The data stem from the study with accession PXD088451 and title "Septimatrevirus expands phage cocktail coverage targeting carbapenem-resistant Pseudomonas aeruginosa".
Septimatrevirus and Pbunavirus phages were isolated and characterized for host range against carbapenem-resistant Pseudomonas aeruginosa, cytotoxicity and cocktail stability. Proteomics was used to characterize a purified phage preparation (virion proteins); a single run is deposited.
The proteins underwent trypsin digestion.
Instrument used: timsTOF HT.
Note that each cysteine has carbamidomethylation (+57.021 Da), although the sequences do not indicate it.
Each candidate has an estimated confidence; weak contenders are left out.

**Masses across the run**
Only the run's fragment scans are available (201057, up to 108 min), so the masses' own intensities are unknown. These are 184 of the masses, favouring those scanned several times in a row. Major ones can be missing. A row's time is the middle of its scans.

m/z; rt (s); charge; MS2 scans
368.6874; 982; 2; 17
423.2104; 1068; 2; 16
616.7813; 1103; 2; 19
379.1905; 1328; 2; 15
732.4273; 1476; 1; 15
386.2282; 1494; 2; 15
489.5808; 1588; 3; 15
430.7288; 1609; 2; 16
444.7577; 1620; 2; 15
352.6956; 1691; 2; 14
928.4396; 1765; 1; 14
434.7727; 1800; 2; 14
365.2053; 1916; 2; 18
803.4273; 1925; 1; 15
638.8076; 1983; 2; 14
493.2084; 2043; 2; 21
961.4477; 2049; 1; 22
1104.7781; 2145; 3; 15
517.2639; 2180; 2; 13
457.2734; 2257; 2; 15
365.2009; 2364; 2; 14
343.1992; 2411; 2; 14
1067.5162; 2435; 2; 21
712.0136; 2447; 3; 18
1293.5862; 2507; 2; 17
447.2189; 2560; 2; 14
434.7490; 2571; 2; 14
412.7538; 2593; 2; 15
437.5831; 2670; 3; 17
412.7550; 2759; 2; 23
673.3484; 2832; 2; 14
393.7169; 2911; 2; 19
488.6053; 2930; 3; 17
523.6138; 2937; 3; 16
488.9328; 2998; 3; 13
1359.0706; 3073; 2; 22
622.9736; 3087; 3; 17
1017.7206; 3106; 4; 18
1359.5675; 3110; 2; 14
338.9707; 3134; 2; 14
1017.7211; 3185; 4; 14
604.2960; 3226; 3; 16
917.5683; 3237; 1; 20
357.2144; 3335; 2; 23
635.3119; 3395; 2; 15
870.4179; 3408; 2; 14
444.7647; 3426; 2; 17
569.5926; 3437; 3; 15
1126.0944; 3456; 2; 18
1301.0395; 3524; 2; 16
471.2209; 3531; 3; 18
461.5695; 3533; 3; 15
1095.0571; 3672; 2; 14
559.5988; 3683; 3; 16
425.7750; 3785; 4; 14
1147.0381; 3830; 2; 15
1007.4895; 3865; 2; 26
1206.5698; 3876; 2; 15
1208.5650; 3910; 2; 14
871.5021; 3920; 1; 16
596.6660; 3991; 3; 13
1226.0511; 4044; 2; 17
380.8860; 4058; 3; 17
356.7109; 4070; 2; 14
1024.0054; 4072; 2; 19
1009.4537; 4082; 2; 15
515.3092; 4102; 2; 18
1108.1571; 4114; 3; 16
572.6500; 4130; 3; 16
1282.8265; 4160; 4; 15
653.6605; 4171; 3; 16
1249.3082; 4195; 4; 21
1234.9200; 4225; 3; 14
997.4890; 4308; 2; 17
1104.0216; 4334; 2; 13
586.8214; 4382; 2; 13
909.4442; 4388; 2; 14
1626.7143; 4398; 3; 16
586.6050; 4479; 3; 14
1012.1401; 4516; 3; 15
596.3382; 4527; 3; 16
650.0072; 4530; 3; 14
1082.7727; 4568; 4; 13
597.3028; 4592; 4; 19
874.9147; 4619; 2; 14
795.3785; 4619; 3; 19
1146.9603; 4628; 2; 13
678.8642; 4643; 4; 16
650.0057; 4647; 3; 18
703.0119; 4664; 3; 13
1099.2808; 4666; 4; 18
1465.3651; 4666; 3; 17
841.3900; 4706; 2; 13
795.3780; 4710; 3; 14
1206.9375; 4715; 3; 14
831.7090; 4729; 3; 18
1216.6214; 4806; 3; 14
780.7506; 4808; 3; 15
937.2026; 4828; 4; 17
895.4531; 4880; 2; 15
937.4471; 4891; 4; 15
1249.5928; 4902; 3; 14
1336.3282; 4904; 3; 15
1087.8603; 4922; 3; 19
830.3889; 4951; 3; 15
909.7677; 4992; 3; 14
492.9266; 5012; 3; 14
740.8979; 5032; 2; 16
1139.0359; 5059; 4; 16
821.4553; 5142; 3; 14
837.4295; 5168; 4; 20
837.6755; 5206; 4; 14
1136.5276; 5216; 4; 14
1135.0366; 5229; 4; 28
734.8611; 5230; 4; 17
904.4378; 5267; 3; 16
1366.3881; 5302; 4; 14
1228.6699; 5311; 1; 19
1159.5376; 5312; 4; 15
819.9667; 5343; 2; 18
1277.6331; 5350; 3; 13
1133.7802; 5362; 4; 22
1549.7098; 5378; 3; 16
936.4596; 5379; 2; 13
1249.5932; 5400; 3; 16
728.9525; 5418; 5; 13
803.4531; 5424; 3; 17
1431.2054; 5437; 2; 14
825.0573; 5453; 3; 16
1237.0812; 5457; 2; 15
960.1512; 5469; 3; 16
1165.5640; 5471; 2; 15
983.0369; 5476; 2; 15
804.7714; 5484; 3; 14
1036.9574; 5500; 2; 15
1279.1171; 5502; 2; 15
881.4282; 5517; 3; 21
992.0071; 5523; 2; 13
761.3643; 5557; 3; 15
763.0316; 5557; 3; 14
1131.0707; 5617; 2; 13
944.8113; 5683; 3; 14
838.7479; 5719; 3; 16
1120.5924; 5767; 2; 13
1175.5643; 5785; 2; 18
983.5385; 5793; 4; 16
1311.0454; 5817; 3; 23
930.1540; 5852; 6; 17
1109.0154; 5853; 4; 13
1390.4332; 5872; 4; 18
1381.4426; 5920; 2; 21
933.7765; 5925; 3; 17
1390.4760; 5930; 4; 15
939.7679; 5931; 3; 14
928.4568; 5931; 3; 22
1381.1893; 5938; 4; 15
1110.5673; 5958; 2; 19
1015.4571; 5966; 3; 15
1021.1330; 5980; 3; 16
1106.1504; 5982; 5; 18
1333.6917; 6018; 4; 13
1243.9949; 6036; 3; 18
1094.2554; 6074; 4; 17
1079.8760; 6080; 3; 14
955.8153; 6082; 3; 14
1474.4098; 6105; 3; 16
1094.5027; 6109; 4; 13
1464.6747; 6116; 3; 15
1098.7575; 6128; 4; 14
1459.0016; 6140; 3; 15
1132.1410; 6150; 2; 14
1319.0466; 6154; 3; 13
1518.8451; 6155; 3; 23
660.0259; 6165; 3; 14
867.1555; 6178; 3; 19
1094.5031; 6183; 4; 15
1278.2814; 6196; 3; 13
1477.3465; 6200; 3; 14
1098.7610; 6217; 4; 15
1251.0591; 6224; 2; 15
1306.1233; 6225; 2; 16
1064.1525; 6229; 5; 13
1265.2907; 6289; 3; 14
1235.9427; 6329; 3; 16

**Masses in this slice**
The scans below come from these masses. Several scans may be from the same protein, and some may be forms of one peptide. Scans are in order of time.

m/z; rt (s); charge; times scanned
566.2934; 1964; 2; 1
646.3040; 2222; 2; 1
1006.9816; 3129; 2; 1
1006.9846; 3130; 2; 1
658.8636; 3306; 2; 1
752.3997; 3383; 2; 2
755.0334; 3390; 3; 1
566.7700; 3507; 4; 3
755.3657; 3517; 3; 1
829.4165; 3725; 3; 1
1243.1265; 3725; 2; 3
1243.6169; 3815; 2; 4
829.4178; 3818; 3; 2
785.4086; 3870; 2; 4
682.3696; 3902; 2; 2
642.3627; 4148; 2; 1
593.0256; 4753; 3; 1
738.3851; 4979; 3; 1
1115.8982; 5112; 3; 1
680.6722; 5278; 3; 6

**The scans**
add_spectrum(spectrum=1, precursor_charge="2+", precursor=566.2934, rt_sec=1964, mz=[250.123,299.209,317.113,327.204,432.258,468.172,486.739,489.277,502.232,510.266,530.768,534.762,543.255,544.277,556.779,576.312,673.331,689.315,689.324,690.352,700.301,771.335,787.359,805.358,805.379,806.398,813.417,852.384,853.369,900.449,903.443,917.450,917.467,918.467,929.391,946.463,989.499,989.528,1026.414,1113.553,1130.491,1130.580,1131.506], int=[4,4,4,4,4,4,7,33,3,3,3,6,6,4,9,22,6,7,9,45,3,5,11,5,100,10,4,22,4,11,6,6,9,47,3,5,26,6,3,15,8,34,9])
What each peak is: {"432.26": "y4", "489.28": "y5 +G", "576.31": "y6 +S", "690.35": "y7 +N", "805.38": "y8 +D", "918.47": "y9 +I", "989.50": "y10 +A", "530.77": "y11^2 +A", "327.20": "b4", "673.33": "y7-NH3", "787.36": "y8-H2O", "900.45": "y9-H2O", "486.74": "y10-NH3^2", "299.21": "a4"}
Putative IDs:
1) AAAIDNSGGSLR: very high, 99%

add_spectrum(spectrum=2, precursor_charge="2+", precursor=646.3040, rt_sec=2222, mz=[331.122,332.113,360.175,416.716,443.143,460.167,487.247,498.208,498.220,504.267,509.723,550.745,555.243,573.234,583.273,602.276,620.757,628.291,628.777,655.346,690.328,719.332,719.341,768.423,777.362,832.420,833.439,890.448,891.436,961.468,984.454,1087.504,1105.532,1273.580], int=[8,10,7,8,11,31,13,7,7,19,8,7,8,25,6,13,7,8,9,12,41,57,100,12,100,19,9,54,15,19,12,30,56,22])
What each peak is: {"504.27": "y4", "690.33": "y6 +GE", "777.36": "y7 +S", "890.45": "y8 +L", "1105.53": "y10 +SQ", "602.28": "b6", "498.22": "b5-NH3"}
Putative IDs:
1) GESQLSGEELDK: high, 90%

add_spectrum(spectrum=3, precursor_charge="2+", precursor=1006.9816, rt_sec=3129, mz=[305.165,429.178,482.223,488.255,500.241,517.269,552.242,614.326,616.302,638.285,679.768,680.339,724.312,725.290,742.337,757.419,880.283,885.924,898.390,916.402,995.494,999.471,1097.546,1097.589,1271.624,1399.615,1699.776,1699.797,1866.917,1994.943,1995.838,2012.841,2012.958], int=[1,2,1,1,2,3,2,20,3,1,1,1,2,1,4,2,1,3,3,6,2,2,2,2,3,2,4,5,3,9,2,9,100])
What each peak is: {"517.27": "y5", "614.33": "y6 +P", "1097.55": "y11", "1271.62": "y13 +SS", "1699.80": "y18", "885.92": "y19^2 +A", "500.24": "b5", "742.34": "b8 +GNA", "916.40": "b10 +SS", "1399.62": "b15", "1866.92": "y20-NH3", "482.22": "b5-H2O", "898.39": "b10-H2O", "2012.96": "parent"}
Putative IDs:
1) ELAGEGNASSPASDIPVGGRE: high, 90%

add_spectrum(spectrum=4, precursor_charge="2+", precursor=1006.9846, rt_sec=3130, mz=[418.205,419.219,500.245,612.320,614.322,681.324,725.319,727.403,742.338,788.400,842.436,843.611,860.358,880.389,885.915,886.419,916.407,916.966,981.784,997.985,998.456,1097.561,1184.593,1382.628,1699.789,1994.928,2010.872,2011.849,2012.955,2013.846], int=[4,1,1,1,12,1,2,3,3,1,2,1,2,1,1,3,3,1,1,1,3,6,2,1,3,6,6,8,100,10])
Same precursor as scan 3 and at about the same time. Recurring here: scan 3's b8, b10, y6, y11, y18 and y19^2.
What each peak is: {"418.21": "y4", "614.32": "y6 +PV", "727.40": "y7 +I", "842.44": "y8 +D", "1097.56": "y11 +PAS", "1184.59": "y12 +S", "1699.79": "y18", "885.92": "y19^2 +A", "742.34": "b8", "916.41": "b10 +SS", "725.32": "b8-NH3", "997.99": "parent-H2O^2", "2012.96": "parent"}
Putative IDs:
1) ELAGEGNASSPASDIPVGGRE: very high, 99%

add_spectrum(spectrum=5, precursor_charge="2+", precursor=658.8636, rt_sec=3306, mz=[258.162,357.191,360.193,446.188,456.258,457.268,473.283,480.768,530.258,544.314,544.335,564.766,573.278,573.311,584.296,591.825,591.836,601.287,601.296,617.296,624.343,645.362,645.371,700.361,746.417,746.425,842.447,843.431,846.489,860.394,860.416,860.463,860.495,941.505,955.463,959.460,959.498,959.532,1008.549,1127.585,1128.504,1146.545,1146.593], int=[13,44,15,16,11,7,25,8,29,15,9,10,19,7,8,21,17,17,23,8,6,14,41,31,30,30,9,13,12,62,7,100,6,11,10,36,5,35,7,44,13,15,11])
What each peak is: {"473.28": "y4", "544.31": "y5 +A", "645.37": "y6 +T", "746.42": "y7 +T", "860.46": "y8 +N", "959.53": "y9 +V", "573.31": "y10^2 +W", "357.19": "b3 +AVW", "456.26": "b4 +V", "843.43": "b8", "842.45": "y8-H2O", "941.51": "y9-H2O", "1127.59": "y10-H2O"}
Putative IDs:
1) AVWVNTTAGQLR with an M+1 precursor: very high, 99%

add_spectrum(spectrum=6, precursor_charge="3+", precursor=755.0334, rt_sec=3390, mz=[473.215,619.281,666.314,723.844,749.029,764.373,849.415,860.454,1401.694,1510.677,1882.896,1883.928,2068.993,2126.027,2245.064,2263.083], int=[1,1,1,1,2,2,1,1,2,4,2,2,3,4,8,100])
What each peak is: {"619.28": "y6", "1882.90": "y17", "2068.99": "y18 +W", "2126.03": "y19 +G", "666.31": "b5", "749.03": "parent-H2O^3", "2263.08": "parent"}
Putative IDs:
1) HGWWVVAQQQVTSHNGDASR: high, 90%

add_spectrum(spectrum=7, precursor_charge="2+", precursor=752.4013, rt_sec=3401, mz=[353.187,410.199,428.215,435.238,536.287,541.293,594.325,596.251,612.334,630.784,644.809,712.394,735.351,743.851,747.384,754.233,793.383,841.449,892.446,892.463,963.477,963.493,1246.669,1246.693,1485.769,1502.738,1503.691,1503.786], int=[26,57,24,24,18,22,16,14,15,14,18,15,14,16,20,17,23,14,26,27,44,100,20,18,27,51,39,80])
What each peak is: {"435.24": "y3 +PYR", "536.29": "y4 +T", "793.38": "y6 +EQ", "892.45": "y7 +V", "963.49": "y8 +A", "1246.67": "y11 +LGI", "428.22": "b4", "541.29": "b5 +I", "612.33": "b6 +A", "353.19": "b3-H2O", "410.20": "b4-H2O", "594.33": "b6-H2O", "1503.79": "parent"}
Putative IDs:
1) EQLGIAVEQTPYR: very high, 99%

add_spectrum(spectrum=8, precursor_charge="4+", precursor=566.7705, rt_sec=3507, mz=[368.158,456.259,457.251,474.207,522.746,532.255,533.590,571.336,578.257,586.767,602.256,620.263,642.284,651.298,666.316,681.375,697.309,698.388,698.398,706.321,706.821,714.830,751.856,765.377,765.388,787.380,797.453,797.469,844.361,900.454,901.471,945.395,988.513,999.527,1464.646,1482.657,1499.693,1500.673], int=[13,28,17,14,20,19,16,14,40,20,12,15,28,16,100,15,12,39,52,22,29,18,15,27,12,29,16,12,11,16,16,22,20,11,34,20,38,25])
What each peak is: {"620.26": "y6", "844.36": "y8 +SH", "945.40": "y9 +T", "522.75": "y10^2 +V", "586.77": "y11^2 +Q", "714.83": "y13^2 +QQ", "1499.69": "y14 +A", "533.59": "y15^3 +V", "666.32": "b5", "765.39": "b6 +V", "697.31": "b19^3", "602.26": "y6-H2O", "578.26": "y11-NH3^2", "642.28": "y12-NH3^2", "706.32": "y13-NH3^2", "1482.66": "y14-NH3", "456.26": "WVVA internal", "706.82": "y13-NH3^2 isotope"}
Putative IDs:
1) HGWWVVAQQQVTSHN[+0.9840]GDASR: moderate, 80%

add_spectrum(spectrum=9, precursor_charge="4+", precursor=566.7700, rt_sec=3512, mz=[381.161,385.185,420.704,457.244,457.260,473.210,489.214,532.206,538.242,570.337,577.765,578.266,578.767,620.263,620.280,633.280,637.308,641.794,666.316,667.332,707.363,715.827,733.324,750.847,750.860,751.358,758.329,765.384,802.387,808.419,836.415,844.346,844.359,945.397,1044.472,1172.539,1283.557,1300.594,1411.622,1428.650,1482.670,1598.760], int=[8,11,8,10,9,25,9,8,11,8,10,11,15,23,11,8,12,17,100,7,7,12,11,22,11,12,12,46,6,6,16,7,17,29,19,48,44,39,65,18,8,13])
What each peak is: {"620.26": "y6", "844.36": "y8 +SH", "945.40": "y9 +T", "473.21": "y9^2", "1044.47": "y10 +V", "1172.54": "y11 +Q", "1300.59": "y12 +Q", "1428.65": "y13 +Q", "1598.76": "y15 +VA", "381.16": "b3 +HGW", "666.32": "b5 +WV", "765.38": "b6 +V", "836.42": "b7 +A", "577.77": "y11-H2O^2", "578.27": "y11-NH3^2", "1283.56": "y12-NH3", "641.79": "y12-H2O^2", "1411.62": "y13-NH3", "1482.67": "y14-NH3", "385.19": "QQQ internal", "457.24": "QQVT internal", "578.77": "y11-NH3^2 isotope"}
Putative IDs:
1) HGWWVVAQQQVTSHN[+0.9840]GDASR: high, 85%

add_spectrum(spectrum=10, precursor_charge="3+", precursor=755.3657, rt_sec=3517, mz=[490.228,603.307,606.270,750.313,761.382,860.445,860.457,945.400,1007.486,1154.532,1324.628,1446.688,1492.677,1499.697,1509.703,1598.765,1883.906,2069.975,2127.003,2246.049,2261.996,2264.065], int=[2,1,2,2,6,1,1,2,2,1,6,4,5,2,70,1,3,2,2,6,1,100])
Compared with scan 6, the neutral mass is about 1.00 Da heavier. Shifted by that mass: that scan's y17 to 1883.91, y18 to 2069.98, y19 to 2127.00.
What each peak is: {"945.40": "y9", "1499.70": "y14", "1598.77": "y15 +V", "1883.91": "y17 +WV", "2069.98": "y18 +W", "2127.00": "y19 +G", "1154.53": "y11-H2O", "2264.07": "parent"}
Putative IDs:
1) HGWWVVAQQQVTSHN[+0.9840]GDASR: moderate, 65%

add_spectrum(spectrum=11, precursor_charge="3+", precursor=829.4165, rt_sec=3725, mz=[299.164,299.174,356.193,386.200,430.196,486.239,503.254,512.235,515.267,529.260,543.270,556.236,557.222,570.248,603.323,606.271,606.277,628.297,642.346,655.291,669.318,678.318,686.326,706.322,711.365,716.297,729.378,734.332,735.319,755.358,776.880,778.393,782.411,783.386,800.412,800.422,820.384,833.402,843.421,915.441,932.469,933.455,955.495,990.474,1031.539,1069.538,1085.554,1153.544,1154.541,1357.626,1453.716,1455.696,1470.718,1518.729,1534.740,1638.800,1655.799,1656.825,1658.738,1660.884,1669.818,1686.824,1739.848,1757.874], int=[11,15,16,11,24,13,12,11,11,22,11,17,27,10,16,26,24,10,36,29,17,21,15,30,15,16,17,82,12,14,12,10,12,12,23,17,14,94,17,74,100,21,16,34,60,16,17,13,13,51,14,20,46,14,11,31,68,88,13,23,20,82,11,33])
What each peak is: {"606.27": "y5", "734.33": "y6 +Q", "833.40": "y7 +V", "932.47": "y8 +V", "1031.54": "y9 +V", "1518.73": "y14", "1686.82": "y16 +PA", "1757.87": "y17 +A", "430.20": "b4", "529.26": "b5 +V", "642.35": "b6 +L", "729.38": "b7 +S", "800.41": "b8 +A", "1069.54": "b11 +PAT", "1455.70": "b15", "915.44": "y8-NH3", "1739.85": "y17-H2O", "512.24": "b5-NH3", "711.37": "b7-H2O", "782.41": "b8-H2O", "783.39": "b8-NH3", "557.22": "PATN[+0.9840]GD internal"}
Putative IDs:
1) VNSEVLSAPATN[+0.9840]GDVVVVQTQDDK: high, 90%

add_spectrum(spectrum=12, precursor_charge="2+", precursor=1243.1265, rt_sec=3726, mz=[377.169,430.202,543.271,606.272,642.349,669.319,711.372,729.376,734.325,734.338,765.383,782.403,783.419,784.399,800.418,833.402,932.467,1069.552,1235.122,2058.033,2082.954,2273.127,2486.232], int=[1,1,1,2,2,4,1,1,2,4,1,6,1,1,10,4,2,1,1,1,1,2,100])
Compared with scan 11, the neutral mass is about 0.99 Da lighter. The peaks in common include scan 11's b6, b7, b8, b11, y5, y6, y7 and y8.
What each peak is: {"377.17": "y3 +DDK", "606.27": "y5 +TQ", "734.34": "y6 +Q", "833.40": "y7 +V", "932.47": "y8 +V", "642.35": "b6", "729.38": "b7 +S", "800.42": "b8 +A", "1069.55": "b11 +PAT", "711.37": "b7-H2O", "782.40": "b8-H2O"}
Putative IDs:
1) VNSEVLSAPATNGDVVVVQTQDDK: high, 90%

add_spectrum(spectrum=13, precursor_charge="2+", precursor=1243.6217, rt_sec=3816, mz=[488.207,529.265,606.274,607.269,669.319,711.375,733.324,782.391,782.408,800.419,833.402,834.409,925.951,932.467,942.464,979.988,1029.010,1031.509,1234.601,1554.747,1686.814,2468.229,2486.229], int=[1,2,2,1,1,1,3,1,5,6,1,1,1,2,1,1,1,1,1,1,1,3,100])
Same neutral mass as scan 11, in a different charge state, but 2 min later. Shared peaks include scan 11's b5, b8, y5, y7, y8 and y16.
What each peak is: {"606.27": "y5", "833.40": "y7 +VQ", "932.47": "y8 +V", "1686.81": "y16", "1029.01": "y20^2", "529.27": "b5", "800.42": "b8 +LSA", "1554.75": "b16", "488.21": "y4-NH3", "711.38": "b7-H2O", "782.41": "b8-H2O", "1234.60": "parent-H2O^2", "2486.23": "parent"}
Putative IDs:
1) VNSEVLSAPATN[+0.9840]GDVVVVQTQDDK: moderate, 75%

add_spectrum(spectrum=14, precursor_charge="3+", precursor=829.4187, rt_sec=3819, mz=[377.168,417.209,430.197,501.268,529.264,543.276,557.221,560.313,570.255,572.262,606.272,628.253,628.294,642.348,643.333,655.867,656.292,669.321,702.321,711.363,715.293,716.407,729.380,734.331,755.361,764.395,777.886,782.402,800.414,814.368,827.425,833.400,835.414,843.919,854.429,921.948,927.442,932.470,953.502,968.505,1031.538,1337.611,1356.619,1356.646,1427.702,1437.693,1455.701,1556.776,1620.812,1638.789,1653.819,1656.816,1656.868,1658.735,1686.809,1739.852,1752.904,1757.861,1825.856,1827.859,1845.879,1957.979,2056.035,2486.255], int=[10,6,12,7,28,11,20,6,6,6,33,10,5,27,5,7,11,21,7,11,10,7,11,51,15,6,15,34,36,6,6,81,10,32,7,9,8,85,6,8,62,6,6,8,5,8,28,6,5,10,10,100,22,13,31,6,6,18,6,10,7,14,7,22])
Same precursor as scan 11, but 2 min later. The peaks in common include that scan's b15, y5, y6, y7, y8, y9, y16 and y17.
What each peak is: {"377.17": "y3 +DDK", "606.27": "y5 +TQ", "734.33": "y6 +Q", "833.40": "y7 +V", "417.21": "y7^2", "932.47": "y8 +V", "1031.54": "y9 +V", "1686.81": "y16", "843.92": "y16^2", "1757.86": "y17 +A", "1957.98": "y19 +LS", "430.20": "b4", "529.26": "b5 +V", "642.35": "b6 +L", "729.38": "b7 +S", "800.41": "b8 +A", "968.51": "b10 +PA", "1356.62": "b14", "1455.70": "b15 +V", "1653.82": "b17 +VV", "1752.90": "b18 +V", "835.41": "y16-NH3^2", "1739.85": "y17-H2O", "1827.86": "y18-NH3", "711.36": "b7-H2O", "782.40": "b8-H2O", "1437.69": "b15-H2O", "501.27": "a5", "1427.70": "a15", "557.22": "PATN[+0.9840]GD internal"}
Putative IDs:
1) VNSEVLSAPATN[+0.9840]GDVVVVQTQDDK: high, 90%

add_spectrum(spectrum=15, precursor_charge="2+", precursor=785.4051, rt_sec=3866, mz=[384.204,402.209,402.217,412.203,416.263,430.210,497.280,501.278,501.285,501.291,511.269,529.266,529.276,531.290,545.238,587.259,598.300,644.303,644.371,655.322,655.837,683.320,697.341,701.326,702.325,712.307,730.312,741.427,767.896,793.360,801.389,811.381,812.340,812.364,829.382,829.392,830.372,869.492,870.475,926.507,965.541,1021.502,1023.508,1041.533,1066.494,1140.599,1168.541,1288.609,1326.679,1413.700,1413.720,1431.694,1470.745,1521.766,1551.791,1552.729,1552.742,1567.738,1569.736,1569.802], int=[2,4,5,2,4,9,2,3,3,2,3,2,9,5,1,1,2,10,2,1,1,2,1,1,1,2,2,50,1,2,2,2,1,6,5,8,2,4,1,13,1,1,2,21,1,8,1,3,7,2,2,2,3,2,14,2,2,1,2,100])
What each peak is: {"416.26": "y3 +LQR", "531.29": "y4 +D", "644.37": "y5 +I", "741.43": "y6 +P", "869.49": "y7 +Q", "926.51": "y8 +G", "1041.53": "y9 +D", "1140.60": "y10 +V", "1326.68": "y11 +W", "1413.72": "y12 +S", "1470.75": "y13 +G", "430.21": "b4", "529.28": "b5 +V", "644.30": "b6 +D", "701.33": "b7 +G", "829.38": "b8 +Q", "1023.51": "y9-H2O", "655.32": "y11-NH3^2", "412.20": "b4-H2O", "511.27": "b5-H2O", "683.32": "b7-H2O", "811.38": "b8-H2O", "812.36": "b8-NH3", "1021.50": "b10-H2O", "402.22": "a4", "501.29": "a5", "801.39": "a8", "1569.80": "parent"}
Putative IDs:
1) VGSWVDGQPIDLQR: very high, 99%

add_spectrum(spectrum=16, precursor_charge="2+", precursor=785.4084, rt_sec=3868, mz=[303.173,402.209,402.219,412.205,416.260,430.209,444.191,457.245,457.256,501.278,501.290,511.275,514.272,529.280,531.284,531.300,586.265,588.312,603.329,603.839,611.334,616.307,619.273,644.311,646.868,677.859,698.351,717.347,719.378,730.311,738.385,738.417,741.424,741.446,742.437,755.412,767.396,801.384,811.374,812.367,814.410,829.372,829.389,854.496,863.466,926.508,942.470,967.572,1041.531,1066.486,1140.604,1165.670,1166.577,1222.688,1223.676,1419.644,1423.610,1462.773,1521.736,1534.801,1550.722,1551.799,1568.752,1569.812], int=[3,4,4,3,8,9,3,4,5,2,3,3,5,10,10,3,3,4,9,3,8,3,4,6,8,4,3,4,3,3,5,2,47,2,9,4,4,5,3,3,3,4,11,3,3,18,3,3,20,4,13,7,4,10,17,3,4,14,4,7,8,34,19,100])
The same precursor as scan 15 and at about the same time. Shared peaks include scan 15's b6, b8, y3, y4, y6, y8, y9 and y10.
What each peak is: {"303.17": "y2 +QR", "416.26": "y3 +L", "531.28": "y4 +D", "741.42": "y6 +PI", "926.51": "y8 +GQ", "1041.53": "y9 +D", "1140.60": "y10 +V", "430.21": "b4", "529.28": "b5 +V", "644.31": "b6 +D", "829.39": "b8 +GQ", "514.27": "y4-NH3", "698.35": "y12-H2O^2", "412.21": "b4-H2O", "511.28": "b5-H2O", "811.37": "b8-H2O", "812.37": "b8-NH3", "616.31": "a6", "1569.81": "parent"}
Putative IDs:
1) VGSWVDGQPIDLQR: very high, 99%

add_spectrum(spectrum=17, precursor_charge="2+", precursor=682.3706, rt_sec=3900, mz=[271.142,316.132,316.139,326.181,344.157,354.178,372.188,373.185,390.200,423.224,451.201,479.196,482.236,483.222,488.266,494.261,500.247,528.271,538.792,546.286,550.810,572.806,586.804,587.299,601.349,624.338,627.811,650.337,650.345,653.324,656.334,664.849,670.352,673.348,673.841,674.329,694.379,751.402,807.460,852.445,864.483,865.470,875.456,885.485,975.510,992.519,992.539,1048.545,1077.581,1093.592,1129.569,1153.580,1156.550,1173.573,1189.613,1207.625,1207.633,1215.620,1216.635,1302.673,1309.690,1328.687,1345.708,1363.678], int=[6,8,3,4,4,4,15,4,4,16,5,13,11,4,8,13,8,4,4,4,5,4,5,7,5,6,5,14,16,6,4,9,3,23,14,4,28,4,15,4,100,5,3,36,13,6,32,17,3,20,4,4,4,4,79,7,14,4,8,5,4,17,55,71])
What each peak is: {"423.22": "y3 +FEK", "494.26": "y4 +A", "694.38": "y6 +VT", "807.46": "y7 +L", "864.48": "y8 +G", "992.54": "y9 +Q", "1093.59": "y10 +T", "1207.63": "y11 +N", "271.14": "b3 +GVN", "372.19": "b4 +T", "500.25": "b5 +Q", "670.35": "b7 +GL", "975.51": "y9-NH3", "488.27": "y9-NH3^2", "1189.61": "y11-H2O", "354.18": "b4-H2O", "482.24": "b5-H2O", "483.22": "b5-NH3", "653.32": "b7-NH3", "344.16": "NTQ internal"}
Putative IDs:
1) GVNTQGLVTAFEK: very high, 99%
Probably mixed in: M[+15.9949]PAYPWLVENK (2+), giving b3 316.13, y3 390.20, b4 479.20, y7 885.49, y8 1048.55, y10 1216.64

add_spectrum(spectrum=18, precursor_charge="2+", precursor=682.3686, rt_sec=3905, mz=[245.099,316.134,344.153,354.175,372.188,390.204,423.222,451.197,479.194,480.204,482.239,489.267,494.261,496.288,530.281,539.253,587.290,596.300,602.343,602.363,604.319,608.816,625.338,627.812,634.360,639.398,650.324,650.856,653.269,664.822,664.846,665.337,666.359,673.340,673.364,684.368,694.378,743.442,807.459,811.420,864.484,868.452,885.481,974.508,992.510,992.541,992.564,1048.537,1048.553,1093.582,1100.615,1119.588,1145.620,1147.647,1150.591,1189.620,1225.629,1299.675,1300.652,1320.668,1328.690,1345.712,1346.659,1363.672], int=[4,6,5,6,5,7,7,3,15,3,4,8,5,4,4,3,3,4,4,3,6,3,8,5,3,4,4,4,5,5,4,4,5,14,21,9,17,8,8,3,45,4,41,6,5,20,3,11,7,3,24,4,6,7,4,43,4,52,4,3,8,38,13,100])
Same precursor as scan 17 and at about the same time. Recurring here: scan 17's b4, y3, y4, y6, y7, y8, y9 and y10.
What each peak is: {"423.22": "y3 +FEK", "494.26": "y4 +A", "694.38": "y6 +VT", "807.46": "y7 +L", "864.48": "y8 +G", "992.54": "y9 +Q", "1093.58": "y10 +T", "604.32": "y11^2 +N", "372.19": "b4", "1189.62": "y11-H2O", "354.18": "b4-H2O", "482.24": "b5-H2O", "539.25": "b6-H2O", "673.36": "parent-H2O^2", "344.15": "NTQ internal"}
Putative IDs:
1) GVNTQGLVTAFEK: very high, 99%
Probably mixed in: M[+15.9949]PAYPWLVENK (2+), giving b3 316.13, b4 479.19, y4 489.27, y7 885.48, y9 1119.59

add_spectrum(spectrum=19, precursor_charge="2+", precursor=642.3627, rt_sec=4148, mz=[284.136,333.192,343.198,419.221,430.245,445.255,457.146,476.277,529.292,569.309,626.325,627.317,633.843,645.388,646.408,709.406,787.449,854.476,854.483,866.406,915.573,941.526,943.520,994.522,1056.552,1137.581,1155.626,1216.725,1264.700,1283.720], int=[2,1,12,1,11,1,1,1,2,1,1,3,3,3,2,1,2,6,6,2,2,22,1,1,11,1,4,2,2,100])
What each peak is: {"333.19": "y2 +WK", "430.25": "y3 +P", "787.45": "y6 +PLF", "941.53": "y8 +PG", "1056.55": "y9 +D", "1155.63": "y10 +V", "343.20": "b3 +KVD", "854.48": "b8", "569.31": "b10^2 +PW", "633.84": "parent-NH3^2", "1283.72": "parent"}
Putative IDs:
1) KVDPGPLFPWK: very high, 99%

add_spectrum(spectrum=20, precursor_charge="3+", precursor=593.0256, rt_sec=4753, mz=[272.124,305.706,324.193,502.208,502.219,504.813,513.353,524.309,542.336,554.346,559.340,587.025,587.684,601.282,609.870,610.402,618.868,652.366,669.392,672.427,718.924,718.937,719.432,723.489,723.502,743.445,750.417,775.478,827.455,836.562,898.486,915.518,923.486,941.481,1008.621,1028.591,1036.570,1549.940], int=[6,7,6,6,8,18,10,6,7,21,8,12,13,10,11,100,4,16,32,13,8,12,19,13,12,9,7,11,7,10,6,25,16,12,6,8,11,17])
What each peak is: {"513.35": "y4", "610.40": "y5 +P", "305.71": "y5^2", "723.49": "y6 +L", "836.56": "y7 +I", "1008.62": "y9 +GD", "504.81": "y9^2", "554.35": "y10^2 +V", "618.87": "y11^2 +E", "669.39": "y12^2 +T", "718.92": "y13^2 +V", "1549.94": "y14 +I", "775.48": "y14^2", "941.48": "b9", "609.87": "y11-H2O^2", "324.19": "b3-NH3", "524.31": "b5-NH3", "652.37": "b6-H2O", "923.49": "b9-H2O", "1036.57": "b10-H2O", "587.03": "parent-H2O^3", "272.12": "VGD internal"}
Putative IDs:
1) QVIVTEVGDILPPLKR: very high, 99%
Probably mixed in: SALDQLAEIVK (2+), giving y5 559.34, y6 672.43, y8 915.52, y9 1028.59

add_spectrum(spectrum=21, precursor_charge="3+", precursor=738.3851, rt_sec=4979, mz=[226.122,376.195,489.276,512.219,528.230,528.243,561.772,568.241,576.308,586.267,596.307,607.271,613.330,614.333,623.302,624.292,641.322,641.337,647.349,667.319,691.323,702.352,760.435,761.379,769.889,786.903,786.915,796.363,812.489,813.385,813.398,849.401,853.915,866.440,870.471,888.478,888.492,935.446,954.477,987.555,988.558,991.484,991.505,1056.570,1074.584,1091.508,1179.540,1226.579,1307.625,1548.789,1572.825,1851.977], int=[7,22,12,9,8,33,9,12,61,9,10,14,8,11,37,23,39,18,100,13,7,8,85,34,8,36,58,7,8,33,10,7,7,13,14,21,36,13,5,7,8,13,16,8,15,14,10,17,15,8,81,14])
What each peak is: {"376.20": "y3 +SNR", "489.28": "y4 +L", "576.31": "y5 +S", "647.35": "y6 +A", "760.44": "y7 +L", "888.49": "y8 +Q", "987.56": "y9 +V", "1074.58": "y10 +S", "1572.83": "y14", "786.92": "y14^2", "528.24": "b5", "641.32": "b6 +L", "866.44": "b8 +PQ", "1226.58": "b11 +SWS", "870.47": "y8-H2O", "1056.57": "y10-H2O", "624.29": "b6-NH3", "849.40": "b8-NH3", "935.45": "b9-H2O", "1307.63": "b12-H2O", "1548.79": "b14-H2O", "613.33": "a6", "586.27": "PQSWS internal", "988.56": "y9 isotope"}
Putative IDs:
1) LDANNLPQSWSVQLASLSNR: very high, 99%

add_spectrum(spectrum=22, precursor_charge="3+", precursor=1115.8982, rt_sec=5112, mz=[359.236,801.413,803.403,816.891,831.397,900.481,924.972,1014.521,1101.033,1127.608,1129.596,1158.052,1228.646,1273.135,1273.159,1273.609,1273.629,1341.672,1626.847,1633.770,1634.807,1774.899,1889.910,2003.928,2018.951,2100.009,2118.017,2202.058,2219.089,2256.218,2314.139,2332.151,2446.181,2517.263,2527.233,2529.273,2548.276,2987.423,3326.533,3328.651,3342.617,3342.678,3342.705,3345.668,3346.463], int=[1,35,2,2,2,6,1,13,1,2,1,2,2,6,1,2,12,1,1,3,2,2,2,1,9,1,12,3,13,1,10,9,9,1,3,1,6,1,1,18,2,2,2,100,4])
What each peak is: {"359.24": "y3 +ALR", "801.41": "y7", "900.48": "y8 +V", "1014.52": "y9 +N", "1127.61": "y10 +L", "1228.65": "y11 +T", "831.40": "b15^2", "1774.90": "b16 +L", "1889.91": "b17 +D", "2018.95": "b18 +E", "2118.02": "b19 +V", "2219.09": "b20 +T", "2332.15": "b21 +L", "2446.18": "b22 +N", "1273.14": "b23^2 +V", "2987.42": "b27", "2100.01": "b19-H2O", "2202.06": "b20-NH3", "1101.03": "b20-H2O^2", "2314.14": "b21-H2O", "1158.05": "b21-NH3^2", "2527.23": "b23-H2O", "3345.67": "parent", "1273.63": "b23^2 isotope"}
Putative IDs:
1) VEEVGDKPLSSDELYLDEVTLNVPEDTALR: high, 90%

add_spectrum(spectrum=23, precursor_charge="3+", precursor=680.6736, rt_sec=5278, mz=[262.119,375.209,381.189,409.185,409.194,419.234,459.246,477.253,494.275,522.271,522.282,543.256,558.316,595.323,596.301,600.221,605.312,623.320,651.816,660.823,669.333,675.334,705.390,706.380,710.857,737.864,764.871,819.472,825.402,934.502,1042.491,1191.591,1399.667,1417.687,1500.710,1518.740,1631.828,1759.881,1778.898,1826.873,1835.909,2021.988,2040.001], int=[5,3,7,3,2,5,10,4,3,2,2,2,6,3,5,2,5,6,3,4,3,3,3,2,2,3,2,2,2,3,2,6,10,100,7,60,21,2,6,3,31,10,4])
What each peak is: {"459.25": "y3 +HFR", "558.32": "y4 +V", "705.39": "y5 +F", "1191.59": "y10", "596.30": "y10^2", "660.82": "y11^2 +E", "1417.69": "y12 +P", "1518.74": "y13 +T", "1631.83": "y14 +I", "1778.90": "y15 +F", "1835.91": "y16 +G", "262.12": "b3 +GFG", "409.19": "b4 +F", "522.27": "b5 +I", "623.32": "b6 +T", "651.82": "y11-H2O^2", "1399.67": "y12-H2O", "605.31": "b6-H2O", "494.28": "a5", "595.32": "a6", "2040.00": "parent"}
Putative IDs:
1) GFGFITPESGNDLFVHFR: very high, 99%

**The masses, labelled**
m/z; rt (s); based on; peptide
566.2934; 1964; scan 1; AAAIDNSGGSLR
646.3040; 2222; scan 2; GESQLSGEELDK
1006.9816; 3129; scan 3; ELAGEGNASSPASDIPVGGRE
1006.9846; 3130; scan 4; ELAGEGNASSPASDIPVGGRE
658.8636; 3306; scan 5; AVWVNTTAGQLR with an M+1 precursor
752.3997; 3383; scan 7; EQLGIAVEQTPYR
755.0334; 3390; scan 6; HGWWVVAQQQVTSHNGDASR
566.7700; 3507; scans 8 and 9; HGWWVVAQQQVTSHN[+0.9840]GDASR
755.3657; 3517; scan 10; HGWWVVAQQQVTSHN[+0.9840]GDASR (uncertain)
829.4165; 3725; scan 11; VNSEVLSAPATN[+0.9840]GDVVVVQTQDDK
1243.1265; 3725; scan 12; VNSEVLSAPATNGDVVVVQTQDDK
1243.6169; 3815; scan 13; VNSEVLSAPATN[+0.9840]GDVVVVQTQDDK (uncertain)
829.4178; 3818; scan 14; VNSEVLSAPATN[+0.9840]GDVVVVQTQDDK
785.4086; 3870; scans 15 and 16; VGSWVDGQPIDLQR
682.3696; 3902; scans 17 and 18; GVNTQGLVTAFEK
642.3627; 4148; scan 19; KVDPGPLFPWK
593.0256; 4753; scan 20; QVIVTEVGDILPPLKR
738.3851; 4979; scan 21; LDANNLPQSWSVQLASLSNR
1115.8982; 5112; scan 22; VEEVGDKPLSSDELYLDEVTLNVPEDTALR
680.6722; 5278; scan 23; GFGFITPESGNDLFVHFR